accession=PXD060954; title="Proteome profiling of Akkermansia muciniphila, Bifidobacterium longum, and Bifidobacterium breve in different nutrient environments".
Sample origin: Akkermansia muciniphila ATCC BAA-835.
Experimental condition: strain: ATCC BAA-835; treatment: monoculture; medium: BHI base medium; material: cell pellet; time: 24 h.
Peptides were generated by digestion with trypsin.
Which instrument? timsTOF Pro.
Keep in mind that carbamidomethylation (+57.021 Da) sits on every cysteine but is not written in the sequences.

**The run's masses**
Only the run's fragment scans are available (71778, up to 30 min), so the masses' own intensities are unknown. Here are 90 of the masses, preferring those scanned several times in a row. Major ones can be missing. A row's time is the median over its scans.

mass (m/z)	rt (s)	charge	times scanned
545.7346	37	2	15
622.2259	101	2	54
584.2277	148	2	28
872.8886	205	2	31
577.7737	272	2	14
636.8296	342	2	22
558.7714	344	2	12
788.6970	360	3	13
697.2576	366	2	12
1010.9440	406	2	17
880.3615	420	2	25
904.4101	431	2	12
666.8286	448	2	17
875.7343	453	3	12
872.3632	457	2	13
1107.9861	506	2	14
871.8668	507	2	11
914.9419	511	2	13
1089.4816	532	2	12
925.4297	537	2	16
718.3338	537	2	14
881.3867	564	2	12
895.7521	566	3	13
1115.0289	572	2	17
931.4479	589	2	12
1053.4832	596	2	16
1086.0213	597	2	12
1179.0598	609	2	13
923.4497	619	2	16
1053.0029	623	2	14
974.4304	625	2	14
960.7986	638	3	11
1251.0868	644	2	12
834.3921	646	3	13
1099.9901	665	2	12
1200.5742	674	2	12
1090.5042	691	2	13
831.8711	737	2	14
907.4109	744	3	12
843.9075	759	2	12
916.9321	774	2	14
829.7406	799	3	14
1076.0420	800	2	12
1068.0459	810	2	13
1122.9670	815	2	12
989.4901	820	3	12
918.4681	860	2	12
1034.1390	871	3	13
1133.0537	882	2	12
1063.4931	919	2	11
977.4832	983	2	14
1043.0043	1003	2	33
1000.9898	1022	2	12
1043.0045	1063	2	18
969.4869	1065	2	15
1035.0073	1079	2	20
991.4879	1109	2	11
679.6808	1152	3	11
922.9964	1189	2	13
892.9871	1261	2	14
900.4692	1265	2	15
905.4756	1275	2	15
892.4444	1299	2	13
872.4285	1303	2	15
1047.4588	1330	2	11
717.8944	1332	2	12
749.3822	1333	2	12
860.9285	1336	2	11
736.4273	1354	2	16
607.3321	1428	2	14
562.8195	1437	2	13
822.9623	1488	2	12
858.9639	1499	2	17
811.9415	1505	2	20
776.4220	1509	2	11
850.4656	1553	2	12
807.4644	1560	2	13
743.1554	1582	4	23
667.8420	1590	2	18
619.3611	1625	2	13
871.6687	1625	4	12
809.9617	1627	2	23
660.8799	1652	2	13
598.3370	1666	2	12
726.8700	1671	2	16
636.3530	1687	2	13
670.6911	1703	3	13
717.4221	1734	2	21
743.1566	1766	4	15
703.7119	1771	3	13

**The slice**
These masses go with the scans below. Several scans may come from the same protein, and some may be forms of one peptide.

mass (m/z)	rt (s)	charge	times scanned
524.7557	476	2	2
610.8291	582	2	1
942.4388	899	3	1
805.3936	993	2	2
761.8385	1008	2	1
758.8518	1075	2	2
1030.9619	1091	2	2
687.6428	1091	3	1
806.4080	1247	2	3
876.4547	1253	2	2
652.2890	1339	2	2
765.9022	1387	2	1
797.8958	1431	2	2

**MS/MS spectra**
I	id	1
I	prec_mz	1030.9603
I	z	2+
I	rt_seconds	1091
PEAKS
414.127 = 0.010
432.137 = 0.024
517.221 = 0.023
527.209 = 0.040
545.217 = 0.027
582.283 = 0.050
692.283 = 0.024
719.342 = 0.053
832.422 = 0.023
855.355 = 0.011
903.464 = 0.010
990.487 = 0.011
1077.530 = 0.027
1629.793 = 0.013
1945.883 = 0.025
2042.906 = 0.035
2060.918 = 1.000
Matched peaks:
* 582.283 = y5
* 719.342 = y6 +H
* 832.422 = y7 +L
* 903.464 = y8 +A
* 990.487 = y9 +S
* 1077.530 = y10 +S
* 1629.793 = y14
* 1945.883 = y18
* 432.137 = b5
* 545.217 = b6 +I
* 692.283 = b7 +F
* 855.355 = b8 +Y
* 414.127 = b5-H2O
* 527.209 = b6-H2O
* 517.221 = a6
* 2060.918 = prec
Sequence: DGGDSIFYESSALHSFNSK
Conf.: firm
Protein: Uncharacterized protein (Amuc_0326, B2UMW0)

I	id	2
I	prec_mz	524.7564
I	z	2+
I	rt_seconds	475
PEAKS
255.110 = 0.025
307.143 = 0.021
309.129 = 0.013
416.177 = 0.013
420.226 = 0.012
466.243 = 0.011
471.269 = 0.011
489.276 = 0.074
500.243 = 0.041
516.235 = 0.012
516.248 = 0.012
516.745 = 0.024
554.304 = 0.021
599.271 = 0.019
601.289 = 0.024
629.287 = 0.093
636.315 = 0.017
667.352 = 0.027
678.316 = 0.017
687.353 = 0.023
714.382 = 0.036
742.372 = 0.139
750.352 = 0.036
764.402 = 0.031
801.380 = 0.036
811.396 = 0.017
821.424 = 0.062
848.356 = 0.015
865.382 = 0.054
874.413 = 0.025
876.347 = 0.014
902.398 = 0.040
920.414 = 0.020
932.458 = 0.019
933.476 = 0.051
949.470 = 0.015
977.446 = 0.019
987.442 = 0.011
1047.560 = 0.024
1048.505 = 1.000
Matched peaks:
* 307.143 = y2 +CK
* 420.226 = y3 +L
* 678.316 = y5 +EE
* 933.476 = y7 +RV
* 500.243 = b4
* 629.287 = b5 +E
* 742.372 = b6 +L
* 902.398 = b7 +C
* 255.110 = b2-NH3
* 601.289 = a5
* 516.248 = prec-NH3(2+)
* 1048.505 = prec
Sequence: DRVEELCK
Conf.: firm
Protein: DUF1009 domain-containing protein (Amuc_0884, B2UQI2)
Likely also present: ALDNM[+15.9949]SGVAR, 2+, precursor 525.26. Ions: y5 489.276, y6 636.315, y7 750.352, y8 865.382

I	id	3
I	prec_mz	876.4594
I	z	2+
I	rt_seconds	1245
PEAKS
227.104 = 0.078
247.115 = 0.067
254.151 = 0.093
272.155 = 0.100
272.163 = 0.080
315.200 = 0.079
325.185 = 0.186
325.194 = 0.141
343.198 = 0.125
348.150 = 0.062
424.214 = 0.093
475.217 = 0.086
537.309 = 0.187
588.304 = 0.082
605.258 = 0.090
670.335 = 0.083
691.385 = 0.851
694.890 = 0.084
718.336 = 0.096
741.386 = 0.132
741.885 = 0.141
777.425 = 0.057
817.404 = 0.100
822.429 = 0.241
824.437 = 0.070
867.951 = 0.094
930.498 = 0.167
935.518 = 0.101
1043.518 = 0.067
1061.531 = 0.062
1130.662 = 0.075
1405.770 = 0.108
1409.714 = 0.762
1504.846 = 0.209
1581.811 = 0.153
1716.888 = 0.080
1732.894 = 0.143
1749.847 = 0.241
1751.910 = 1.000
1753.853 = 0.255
Matched peaks:
* 537.309 = y5
* 691.385 = y7 +PG
* 822.429 = y8 +M
* 935.518 = y9 +I
* 1581.811 = y15
* 272.163 = b3 +GIT
* 343.198 = b4 +A
* 670.335 = b7 +PET
* 817.404 = b8 +F
* 930.498 = b9 +I
* 1061.531 = b10 +M
* 1409.714 = b14
* 254.151 = b3-H2O
* 325.185 = b4-H2O
* 1043.518 = b10-H2O
* 315.200 = a4
* 867.951 = prec-NH3(2+)
* 1751.910 = prec
* 227.104 = internal PE
* 475.217 = internal PETF
* 588.304 = internal PETFI
Sequence: GITAPETFIMPGPPPAR
Conf.: firm
Protein: Lipolytic protein G-D-S-L family (Amuc_1022, B2UQW3)

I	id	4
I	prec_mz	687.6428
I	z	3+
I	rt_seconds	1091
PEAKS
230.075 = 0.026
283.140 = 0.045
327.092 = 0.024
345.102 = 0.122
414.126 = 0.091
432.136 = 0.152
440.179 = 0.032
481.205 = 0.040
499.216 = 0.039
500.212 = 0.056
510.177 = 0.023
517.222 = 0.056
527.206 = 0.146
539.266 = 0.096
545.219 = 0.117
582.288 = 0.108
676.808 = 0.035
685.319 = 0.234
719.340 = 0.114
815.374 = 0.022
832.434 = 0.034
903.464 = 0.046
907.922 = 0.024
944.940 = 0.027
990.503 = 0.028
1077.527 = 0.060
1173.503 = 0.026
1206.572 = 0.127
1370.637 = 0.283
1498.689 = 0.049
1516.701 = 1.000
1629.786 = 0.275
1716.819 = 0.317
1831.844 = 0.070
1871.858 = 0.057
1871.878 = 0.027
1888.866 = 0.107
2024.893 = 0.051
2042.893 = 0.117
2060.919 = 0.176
Same neutral mass as scan 1, at another charge and at about the same time. Recurring here: scan 1's b6, y5, y6, y7, y8, y9, y10 and y14.
Matched peaks:
* 582.288 = y5
* 719.340 = y6 +H
* 832.434 = y7 +L
* 903.464 = y8 +A
* 990.503 = y9 +S
* 1077.527 = y10 +S
* 539.266 = y10(2+)
* 1206.572 = y11 +E
* 685.319 = y12(2+) +Y
* 1516.701 = y13 +F
* 1629.786 = y14 +I
* 1716.819 = y15 +S
* 1831.844 = y16 +D
* 1888.866 = y17 +G
* 944.940 = y17(2+)
* 230.075 = b3 +DGG
* 345.102 = b4 +D
* 432.136 = b5 +S
* 545.219 = b6 +I
* 676.808 = y12-NH3(2+)
* 1498.689 = y13-H2O
* 907.922 = y16-NH3(2+)
* 1871.858 = y17-NH3
* 327.092 = b4-H2O
* 414.126 = b5-H2O
* 527.206 = b6-H2O
* 517.222 = a6
* 2060.919 = prec
* 440.179 = internal FYE
Sequence: DGGDSIFYESSALHSFNSK
Conf.: firm
Protein: Uncharacterized protein (Amuc_0326, B2UMW0)

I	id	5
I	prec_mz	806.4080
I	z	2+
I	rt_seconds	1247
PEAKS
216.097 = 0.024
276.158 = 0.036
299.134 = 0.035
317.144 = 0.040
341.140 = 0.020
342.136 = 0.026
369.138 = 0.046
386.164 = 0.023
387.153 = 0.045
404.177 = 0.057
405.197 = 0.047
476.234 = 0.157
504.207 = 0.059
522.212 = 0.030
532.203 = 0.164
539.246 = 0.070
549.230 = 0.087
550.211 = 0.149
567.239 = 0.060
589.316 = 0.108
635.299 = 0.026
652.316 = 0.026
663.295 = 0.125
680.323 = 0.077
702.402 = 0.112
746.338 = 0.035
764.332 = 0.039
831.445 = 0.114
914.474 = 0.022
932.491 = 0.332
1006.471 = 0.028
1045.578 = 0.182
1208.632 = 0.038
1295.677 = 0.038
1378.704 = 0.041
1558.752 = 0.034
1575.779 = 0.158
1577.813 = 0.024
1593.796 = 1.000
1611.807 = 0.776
Matched peaks:
* 276.158 = y2 +EK
* 405.197 = y3 +E
* 476.234 = y4 +A
* 589.316 = y5 +L
* 702.402 = y6 +L
* 831.445 = y7 +E
* 932.491 = y8 +T
* 1045.578 = y9 +I
* 1208.632 = y10 +Y
* 1295.677 = y11 +S
* 216.097 = b2 +QS
* 317.144 = b3 +T
* 404.177 = b4 +S
* 567.239 = b5 +Y
* 680.323 = b6 +I
* 914.474 = y8-H2O
* 1378.704 = y12-H2O
* 299.134 = b3-H2O
* 386.164 = b4-H2O
* 387.153 = b4-NH3
* 549.230 = b5-H2O
* 550.211 = b5-NH3
* 663.295 = b6-NH3
* 1006.471 = b9-NH3
* 539.246 = a5
* 1611.807 = prec
Sequence: QSTSYITELLAEEK
Conf.: firm
Protein: Uncharacterized protein (Amuc_0326, B2UMW0)

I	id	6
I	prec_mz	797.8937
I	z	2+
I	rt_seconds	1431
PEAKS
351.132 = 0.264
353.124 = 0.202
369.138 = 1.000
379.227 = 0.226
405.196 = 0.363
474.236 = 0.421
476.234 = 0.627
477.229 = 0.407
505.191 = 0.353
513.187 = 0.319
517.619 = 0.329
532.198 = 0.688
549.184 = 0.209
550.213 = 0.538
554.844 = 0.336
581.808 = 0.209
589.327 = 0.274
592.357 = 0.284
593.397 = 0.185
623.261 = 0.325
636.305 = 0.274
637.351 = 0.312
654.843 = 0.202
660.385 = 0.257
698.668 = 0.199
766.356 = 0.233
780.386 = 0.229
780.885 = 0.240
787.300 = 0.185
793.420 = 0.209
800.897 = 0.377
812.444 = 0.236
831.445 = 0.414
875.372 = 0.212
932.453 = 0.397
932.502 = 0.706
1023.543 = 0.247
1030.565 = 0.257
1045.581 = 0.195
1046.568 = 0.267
Compared with scan 5, this peptide measures about 17.03 Da lighter. Recurring here: scan 5's y3, y4, y5, y7, y8 and y9. Moved by the same mass: that scan's b5 to 550.213.
Matched peaks:
* 405.196 = y3 +EEK
* 476.234 = y4 +A
* 589.327 = y5 +L
* 831.445 = y7 +EL
* 932.502 = y8 +T
* 1045.581 = y9 +I
* 550.213 = b5
* 369.138 = b4-H2O
* 532.198 = b5-H2O
* 875.372 = b8-H2O
Sequence: [-17.0265]-QSTSYITELLAEEK
Conf.: good
Protein: Uncharacterized protein (Amuc_0326, B2UMW0)

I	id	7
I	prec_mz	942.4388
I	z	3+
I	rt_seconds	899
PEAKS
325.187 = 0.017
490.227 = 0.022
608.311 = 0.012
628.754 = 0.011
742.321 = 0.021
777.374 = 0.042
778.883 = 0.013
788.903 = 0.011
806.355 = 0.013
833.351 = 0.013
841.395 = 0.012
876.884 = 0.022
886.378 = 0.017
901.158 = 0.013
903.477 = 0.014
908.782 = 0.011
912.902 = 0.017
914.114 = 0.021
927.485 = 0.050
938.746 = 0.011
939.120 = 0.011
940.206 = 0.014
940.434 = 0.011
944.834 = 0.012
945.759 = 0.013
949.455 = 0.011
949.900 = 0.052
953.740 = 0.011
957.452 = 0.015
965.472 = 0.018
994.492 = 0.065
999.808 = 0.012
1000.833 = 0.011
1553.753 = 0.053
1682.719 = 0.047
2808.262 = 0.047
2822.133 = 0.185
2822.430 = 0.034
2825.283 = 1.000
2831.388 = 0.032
Matched peaks:
* 490.227 = y4
* 927.485 = y8
* 1553.753 = y14
* 777.374 = y14(2+)
* 841.395 = y15(2+) +Q
* 742.321 = b13(2+)
* 806.355 = b14(2+) +Q
* 1682.719 = b15 +A
* 949.900 = b17(2+) +SE
* 833.351 = b15-NH3(2+)
* 876.884 = b16-NH3(2+)
* 2825.283 = prec
Sequence: GYSDIHNWGNQPNQASEPVQLEADR
Conf.: good
Protein: PA14 domain protein (Amuc_1960, B2UNQ7)

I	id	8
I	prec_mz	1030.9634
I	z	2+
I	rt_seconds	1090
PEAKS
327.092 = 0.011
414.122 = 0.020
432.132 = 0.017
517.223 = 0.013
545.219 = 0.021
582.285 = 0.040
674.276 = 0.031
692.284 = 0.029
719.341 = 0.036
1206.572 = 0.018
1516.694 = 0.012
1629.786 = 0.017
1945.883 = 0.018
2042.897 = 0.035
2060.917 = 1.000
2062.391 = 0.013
The same neutral mass as scan 4, in a different charge state and at about the same time. Recurring here: scan 4's b5, b6, y5, y6, y11, y13 and y14.
Matched peaks:
* 582.285 = y5
* 719.341 = y6 +H
* 1206.572 = y11
* 1516.694 = y13 +FY
* 1629.786 = y14 +I
* 1945.883 = y18
* 432.132 = b5
* 545.219 = b6 +I
* 692.284 = b7 +F
* 327.092 = b4-H2O
* 414.122 = b5-H2O
* 674.276 = b7-H2O
* 517.223 = a6
* 2060.917 = prec
Sequence: DGGDSIFYESSALHSFNSK
Conf.: good
Protein: Uncharacterized protein (Amuc_0326, B2UMW0)

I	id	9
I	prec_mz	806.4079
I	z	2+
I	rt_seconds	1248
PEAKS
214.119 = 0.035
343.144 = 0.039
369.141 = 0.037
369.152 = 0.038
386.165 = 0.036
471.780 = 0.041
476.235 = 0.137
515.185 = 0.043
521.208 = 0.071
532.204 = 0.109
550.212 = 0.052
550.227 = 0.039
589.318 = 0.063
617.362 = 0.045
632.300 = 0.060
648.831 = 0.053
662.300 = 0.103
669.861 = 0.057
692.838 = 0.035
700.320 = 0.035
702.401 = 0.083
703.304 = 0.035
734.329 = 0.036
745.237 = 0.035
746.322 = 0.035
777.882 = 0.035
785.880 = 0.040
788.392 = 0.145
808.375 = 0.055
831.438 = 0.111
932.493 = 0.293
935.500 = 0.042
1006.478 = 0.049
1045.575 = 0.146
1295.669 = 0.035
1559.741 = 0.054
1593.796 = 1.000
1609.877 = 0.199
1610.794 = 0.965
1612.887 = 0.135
Same precursor as scan 5 and at about the same time. Recurring here: that scan's y4, y5, y6, y7, y8, y9 and y11.
Matched peaks:
* 476.235 = y4
* 589.318 = y5 +L
* 702.401 = y6 +L
* 831.438 = y7 +E
* 932.493 = y8 +T
* 1045.575 = y9 +I
* 1295.669 = y11 +SY
* 386.165 = b4-H2O
* 550.212 = b5-NH3
* 1006.478 = b9-NH3
Sequence: QSTSYITELLAEEK
Conf.: firm
Protein: Uncharacterized protein (Amuc_0326, B2UMW0)

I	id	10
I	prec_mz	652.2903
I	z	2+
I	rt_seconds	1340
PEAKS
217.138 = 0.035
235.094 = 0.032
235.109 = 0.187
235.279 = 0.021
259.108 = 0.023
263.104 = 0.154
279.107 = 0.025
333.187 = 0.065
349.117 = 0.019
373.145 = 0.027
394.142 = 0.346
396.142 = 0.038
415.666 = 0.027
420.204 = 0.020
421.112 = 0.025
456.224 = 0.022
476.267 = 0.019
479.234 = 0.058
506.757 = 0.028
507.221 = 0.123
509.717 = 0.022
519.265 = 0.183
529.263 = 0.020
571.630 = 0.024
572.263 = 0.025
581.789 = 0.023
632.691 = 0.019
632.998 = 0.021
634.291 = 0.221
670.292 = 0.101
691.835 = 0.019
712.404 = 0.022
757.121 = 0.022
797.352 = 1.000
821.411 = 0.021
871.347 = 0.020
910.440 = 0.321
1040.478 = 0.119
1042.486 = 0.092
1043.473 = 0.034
Matched peaks:
* 333.187 = y3 +ASR
* 519.265 = y4 +W
* 634.291 = y5 +D
* 797.352 = y6 +Y
* 910.440 = y7 +I
* 263.104 = b2 +DF
* 394.142 = b3 +M
* 507.221 = b4 +I
* 670.292 = b5 +Y
* 235.109 = a2
* 479.234 = a4
Sequence: DFMIYDWASR
Conf.: firm
Protein: Lipolytic protein G-D-S-L family (Amuc_1022, B2UQW3)

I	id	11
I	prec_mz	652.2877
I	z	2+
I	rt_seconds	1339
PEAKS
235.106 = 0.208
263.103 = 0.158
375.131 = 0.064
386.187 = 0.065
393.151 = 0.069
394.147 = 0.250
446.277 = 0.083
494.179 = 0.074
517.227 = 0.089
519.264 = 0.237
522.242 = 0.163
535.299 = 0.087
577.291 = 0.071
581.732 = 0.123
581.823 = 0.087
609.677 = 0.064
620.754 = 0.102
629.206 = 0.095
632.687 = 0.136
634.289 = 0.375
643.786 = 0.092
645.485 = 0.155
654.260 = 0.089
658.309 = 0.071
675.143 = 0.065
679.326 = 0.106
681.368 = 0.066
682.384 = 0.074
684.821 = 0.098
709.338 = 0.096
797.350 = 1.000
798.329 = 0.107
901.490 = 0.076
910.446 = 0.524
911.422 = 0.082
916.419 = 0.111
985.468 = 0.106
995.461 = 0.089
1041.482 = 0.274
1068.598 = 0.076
Same precursor as scan 10 and at about the same time. Recurring here: scan 10's b2, b3, y4, y5, y6 and y7.
Matched peaks:
* 519.264 = y4
* 634.289 = y5 +D
* 797.350 = y6 +Y
* 910.446 = y7 +I
* 1041.482 = y8 +M
* 263.103 = b2 +DF
* 394.147 = b3 +M
* 235.106 = a2
* 643.786 = prec-NH3(2+)
Sequence: DFMIYDWASR
Conf.: firm
Protein: Lipolytic protein G-D-S-L family (Amuc_1022, B2UQW3)

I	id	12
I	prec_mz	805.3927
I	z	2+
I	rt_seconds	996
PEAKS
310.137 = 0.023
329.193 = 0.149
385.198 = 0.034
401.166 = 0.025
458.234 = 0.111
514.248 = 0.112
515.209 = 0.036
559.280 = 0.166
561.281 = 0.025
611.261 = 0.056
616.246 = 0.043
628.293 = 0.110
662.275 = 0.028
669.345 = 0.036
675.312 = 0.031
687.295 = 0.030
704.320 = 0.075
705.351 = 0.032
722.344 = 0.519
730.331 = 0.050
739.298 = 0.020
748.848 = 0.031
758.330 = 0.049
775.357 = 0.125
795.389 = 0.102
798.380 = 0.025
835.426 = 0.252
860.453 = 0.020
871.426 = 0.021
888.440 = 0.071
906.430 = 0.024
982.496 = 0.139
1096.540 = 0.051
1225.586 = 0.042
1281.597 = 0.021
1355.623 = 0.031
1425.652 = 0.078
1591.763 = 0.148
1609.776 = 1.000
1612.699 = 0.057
Matched peaks:
* 329.193 = y3 +PGR
* 458.234 = y4 +E
* 559.280 = y5 +T
* 722.344 = y6 +Y
* 835.426 = y7 +I
* 982.496 = y8 +F
* 1096.540 = y9 +N
* 1225.586 = y10 +E
* 1425.652 = y12 +AE
* 748.848 = y13(2+) +A
* 514.248 = b5
* 628.293 = b6 +N
* 775.357 = b7 +F
* 888.440 = b8 +I
* 1281.597 = b11 +YTE
* 704.320 = y12-H2O(2+)
* 611.261 = b6-NH3
* 758.330 = b7-NH3
* 871.426 = b8-NH3
* 860.453 = a8
* 1609.776 = prec
* 401.166 = internal AAEE
Sequence: LAAEENFIYTEPGR
Conf.: firm
Protein: Lipolytic protein G-D-S-L family (Amuc_1022, B2UQW3)

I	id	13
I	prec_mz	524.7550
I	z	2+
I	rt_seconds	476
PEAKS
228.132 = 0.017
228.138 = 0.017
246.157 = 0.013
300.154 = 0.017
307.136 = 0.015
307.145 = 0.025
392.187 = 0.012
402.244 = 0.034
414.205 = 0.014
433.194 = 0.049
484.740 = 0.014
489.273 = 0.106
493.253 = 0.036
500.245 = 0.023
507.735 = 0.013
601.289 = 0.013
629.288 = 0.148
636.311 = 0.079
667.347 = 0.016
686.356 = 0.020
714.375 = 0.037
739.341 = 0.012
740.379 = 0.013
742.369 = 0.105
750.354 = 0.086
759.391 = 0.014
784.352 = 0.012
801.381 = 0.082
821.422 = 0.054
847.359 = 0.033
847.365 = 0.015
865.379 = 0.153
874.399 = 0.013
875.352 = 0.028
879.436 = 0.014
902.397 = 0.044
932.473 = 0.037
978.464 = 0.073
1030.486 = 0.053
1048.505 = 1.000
Same precursor as scan 2 and at about the same time. Recurring here: that scan's b4, b5, b6, b7 and y2.
Matched peaks:
* 307.145 = y2 +CK
* 500.245 = b4
* 629.288 = b5 +E
* 742.369 = b6 +L
* 902.397 = b7 +C
* 601.289 = a5
* 714.375 = a6
* 1048.505 = prec
Sequence: DRVEELCK
Conf.: good
Protein: DUF1009 domain-containing protein (Amuc_0884, B2UQI2)
Likely also present: ALDNM[+15.9949]SGVAR, 2+, precursor 525.26. Ions: y2 246.157, b3 300.154, y4 402.244, y5 489.273, y6 636.311, y7 750.354, y8 865.379, y9 978.464

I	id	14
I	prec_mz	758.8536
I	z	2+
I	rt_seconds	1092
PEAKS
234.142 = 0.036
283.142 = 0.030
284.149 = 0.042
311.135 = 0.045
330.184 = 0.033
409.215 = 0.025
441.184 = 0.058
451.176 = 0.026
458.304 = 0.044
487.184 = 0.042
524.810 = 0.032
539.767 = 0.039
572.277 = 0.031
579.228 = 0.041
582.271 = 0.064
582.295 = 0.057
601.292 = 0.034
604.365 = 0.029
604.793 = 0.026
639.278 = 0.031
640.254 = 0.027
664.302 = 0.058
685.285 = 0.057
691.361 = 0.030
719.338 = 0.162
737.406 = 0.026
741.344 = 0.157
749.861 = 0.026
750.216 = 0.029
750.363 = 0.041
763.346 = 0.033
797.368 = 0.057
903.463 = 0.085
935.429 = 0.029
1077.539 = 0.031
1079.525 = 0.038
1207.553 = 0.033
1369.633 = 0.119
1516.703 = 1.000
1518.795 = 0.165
Relative to scan 1, this peptide measures about 544.21 Da lighter. Shared peaks include scan 1's y5, y6, y8 and y10. Shifted by that mass: scan 1's b8 to 311.135 (b2 here).
Matched peaks:
* 234.142 = y2 +SK
* 582.295 = y5 +SFN
* 719.338 = y6 +H
* 903.463 = y8 +AL
* 1077.539 = y10 +SS
* 1369.633 = y12 +YE
* 311.135 = b2 +FY
* 685.285 = b6
* 935.429 = b8 +LH
* 283.142 = a2
* 749.861 = prec-H2O(2+)
* 1516.703 = prec
* 409.215 = internal SALH
* 750.363 = prec-H2O(2+) 13C
Sequence: FYESSALHSFNSK
Conf.: firm
Protein: Uncharacterized protein (Amuc_0326, B2UMW0)

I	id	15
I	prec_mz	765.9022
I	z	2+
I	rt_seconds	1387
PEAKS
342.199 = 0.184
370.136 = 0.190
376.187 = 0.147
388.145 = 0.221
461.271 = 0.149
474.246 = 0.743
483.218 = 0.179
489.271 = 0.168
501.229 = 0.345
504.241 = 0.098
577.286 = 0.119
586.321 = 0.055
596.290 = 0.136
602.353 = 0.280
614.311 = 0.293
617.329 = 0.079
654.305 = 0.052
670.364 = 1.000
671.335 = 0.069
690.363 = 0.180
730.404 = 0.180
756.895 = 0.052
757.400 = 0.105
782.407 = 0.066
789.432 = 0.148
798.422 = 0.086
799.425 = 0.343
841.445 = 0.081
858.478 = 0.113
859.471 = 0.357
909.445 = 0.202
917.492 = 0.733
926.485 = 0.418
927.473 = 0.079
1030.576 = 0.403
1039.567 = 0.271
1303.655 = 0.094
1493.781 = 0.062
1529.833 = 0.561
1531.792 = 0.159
Matched peaks:
* 577.286 = y5
* 690.363 = y6 +I
* 789.432 = y7 +V
* 917.492 = y9 +GA
* 1030.576 = y10 +L
* 388.145 = b4
* 501.229 = b5 +L
* 614.311 = b6 +L
* 671.335 = b7 +G
* 841.445 = b9 +AV
* 370.136 = b4-H2O
* 483.218 = b5-H2O
* 654.305 = b7-NH3
* 586.321 = a6
* 756.895 = prec-H2O(2+)
Sequence: NADSLLGAVITEAEK
Conf.: firm
Protein: DUF1009 domain-containing protein (Amuc_0884, B2UQI2)
Likely also present: LLDFLQQPVPMAR, 2+, precursor 764.42. Ions: b3 342.199, y4 474.246, b4 489.271, b5 602.353, y6 670.364, y7 798.422, y8 926.485, y9 1039.567

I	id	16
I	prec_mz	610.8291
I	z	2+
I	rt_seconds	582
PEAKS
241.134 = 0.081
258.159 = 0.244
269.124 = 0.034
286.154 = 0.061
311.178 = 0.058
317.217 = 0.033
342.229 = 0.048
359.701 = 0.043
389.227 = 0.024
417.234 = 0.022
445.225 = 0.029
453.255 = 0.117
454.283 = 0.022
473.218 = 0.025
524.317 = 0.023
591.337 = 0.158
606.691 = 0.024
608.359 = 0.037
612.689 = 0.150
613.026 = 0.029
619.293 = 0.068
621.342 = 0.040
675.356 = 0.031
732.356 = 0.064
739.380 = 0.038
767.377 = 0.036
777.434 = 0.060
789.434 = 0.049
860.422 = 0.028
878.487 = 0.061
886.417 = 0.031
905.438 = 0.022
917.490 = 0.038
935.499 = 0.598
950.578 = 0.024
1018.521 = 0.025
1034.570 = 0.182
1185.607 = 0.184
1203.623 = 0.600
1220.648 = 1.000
Matched peaks:
* 317.217 = y3 +LGK
* 454.283 = y4 +H
* 591.337 = y5 +H
* 777.434 = y7 +SV
* 389.227 = y7(2+)
* 878.487 = y8 +T
* 935.499 = y9 +G
* 1034.570 = y10 +V
* 286.154 = b2 +WV
* 767.377 = b7
* 917.490 = y9-H2O
* 886.417 = b8-H2O
* 258.159 = a2
* 1220.648 = prec
Sequence: WVGTSVHHLGK
Conf.: firm
Protein: Uncharacterized protein (Amuc_0326, B2UMW0)

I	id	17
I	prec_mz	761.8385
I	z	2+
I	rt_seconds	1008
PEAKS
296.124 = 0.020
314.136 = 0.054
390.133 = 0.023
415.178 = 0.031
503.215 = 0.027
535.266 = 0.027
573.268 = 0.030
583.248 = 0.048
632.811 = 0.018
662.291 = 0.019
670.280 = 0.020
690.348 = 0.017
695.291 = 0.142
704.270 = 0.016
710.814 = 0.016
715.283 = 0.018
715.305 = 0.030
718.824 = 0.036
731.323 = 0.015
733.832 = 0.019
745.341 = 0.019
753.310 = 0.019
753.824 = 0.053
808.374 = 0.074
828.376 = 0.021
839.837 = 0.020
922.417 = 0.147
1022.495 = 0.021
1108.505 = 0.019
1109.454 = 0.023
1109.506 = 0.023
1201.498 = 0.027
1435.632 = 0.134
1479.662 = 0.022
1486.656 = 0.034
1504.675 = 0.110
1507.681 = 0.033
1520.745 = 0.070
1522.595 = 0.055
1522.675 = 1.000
Matched peaks:
* 535.266 = y5
* 695.291 = y6 +C
* 808.374 = y7 +L
* 922.417 = y8 +N
* 1108.505 = y9 +W
* 1435.632 = y12 +PET
* 314.136 = b3 +SPE
* 415.178 = b4 +T
* 715.305 = b6 +WN
* 828.376 = b7 +L
* 296.124 = b3-H2O
* 583.248 = b5-H2O
* 753.310 = prec-NH3(2+)
* 1522.675 = prec
* 1109.506 = y9 13C
Sequence: SPETWNLCTAGMR
Conf.: firm
Protein: Lipolytic protein G-D-S-L family (Amuc_1022, B2UQW3)

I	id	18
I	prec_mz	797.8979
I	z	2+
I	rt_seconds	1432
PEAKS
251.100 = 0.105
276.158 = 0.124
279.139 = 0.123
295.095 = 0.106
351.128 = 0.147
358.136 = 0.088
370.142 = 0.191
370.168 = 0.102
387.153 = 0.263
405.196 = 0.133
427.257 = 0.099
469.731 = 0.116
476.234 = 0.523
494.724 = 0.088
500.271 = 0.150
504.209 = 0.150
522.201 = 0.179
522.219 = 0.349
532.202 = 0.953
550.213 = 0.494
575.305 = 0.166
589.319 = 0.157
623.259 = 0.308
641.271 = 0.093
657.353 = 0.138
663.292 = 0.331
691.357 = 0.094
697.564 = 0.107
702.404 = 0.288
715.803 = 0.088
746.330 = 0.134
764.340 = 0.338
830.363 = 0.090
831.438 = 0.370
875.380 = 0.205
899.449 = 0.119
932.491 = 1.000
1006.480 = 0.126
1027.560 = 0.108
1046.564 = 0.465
Same precursor as scan 6 and at about the same time. Shared peaks include that scan's b5, y3, y4, y5, y7 and y8.
Matched peaks:
* 276.158 = y2 +EK
* 405.196 = y3 +E
* 476.234 = y4 +A
* 589.319 = y5 +L
* 702.404 = y6 +L
* 831.438 = y7 +E
* 932.491 = y8 +T
* 387.153 = b4
* 550.213 = b5 +Y
* 663.292 = b6 +I
* 764.340 = b7 +T
* 1006.480 = b9 +EL
* 1027.560 = y9-H2O
* 532.202 = b5-H2O
* 746.330 = b7-H2O
* 875.380 = b8-H2O
* 522.219 = a5
* 251.100 = internal SY
Sequence: [-17.0265]-QSTSYITELLAEEK
Conf.: firm
Protein: Uncharacterized protein (Amuc_0326, B2UMW0)

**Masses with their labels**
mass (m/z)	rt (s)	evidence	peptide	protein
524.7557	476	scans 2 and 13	DRVEELCK	DUF1009 domain-containing protein (B2UQI2)
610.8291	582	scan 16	WVGTSVHHLGK	Uncharacterized protein (B2UMW0)
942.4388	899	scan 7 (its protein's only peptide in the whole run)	GYSDIHNWGNQPNQASEPVQLEADR	PA14 domain protein (B2UNQ7) (rests on one peptide)
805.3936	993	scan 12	LAAEENFIYTEPGR	Lipolytic protein G-D-S-L family (B2UQW3)
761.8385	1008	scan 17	SPETWNLCTAGMR	Lipolytic protein G-D-S-L family (B2UQW3)
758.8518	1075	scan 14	FYESSALHSFNSK	Uncharacterized protein (B2UMW0)
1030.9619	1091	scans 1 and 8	DGGDSIFYESSALHSFNSK	Uncharacterized protein (B2UMW0)
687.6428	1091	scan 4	DGGDSIFYESSALHSFNSK	Uncharacterized protein (B2UMW0)
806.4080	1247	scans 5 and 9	QSTSYITELLAEEK	Uncharacterized protein (B2UMW0)
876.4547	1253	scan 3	GITAPETFIMPGPPPAR	Lipolytic protein G-D-S-L family (B2UQW3)
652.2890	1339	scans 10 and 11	DFMIYDWASR	Lipolytic protein G-D-S-L family (B2UQW3)
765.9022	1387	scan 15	NADSLLGAVITEAEK	DUF1009 domain-containing protein (B2UQI2)
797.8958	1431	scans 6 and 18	[-17.0265]-QSTSYITELLAEEK	Uncharacterized protein (B2UMW0)

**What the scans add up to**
- Scans 1, 4, 5, 6, 8, 9, 14, 16 and 18: 4 peptides of Uncharacterized protein (Amuc_0326, B2UMW0). These scans cover residues 144-162, 275-285 and 304-317 of its 371 residues.
- Scans 2, 13 and 15: 2 peptides of DUF1009 domain-containing protein (Amuc_0884, B2UQI2). These scans cover residues 108-122 and 256-263 of its 287 residues.
- Scans 3, 10, 11, 12 and 17: 4 peptides of Lipolytic protein G-D-S-L family (Amuc_1022, B2UQW3). These scans cover residues 73-89, 103-112, 154-166 and 264-277 of its 321 residues.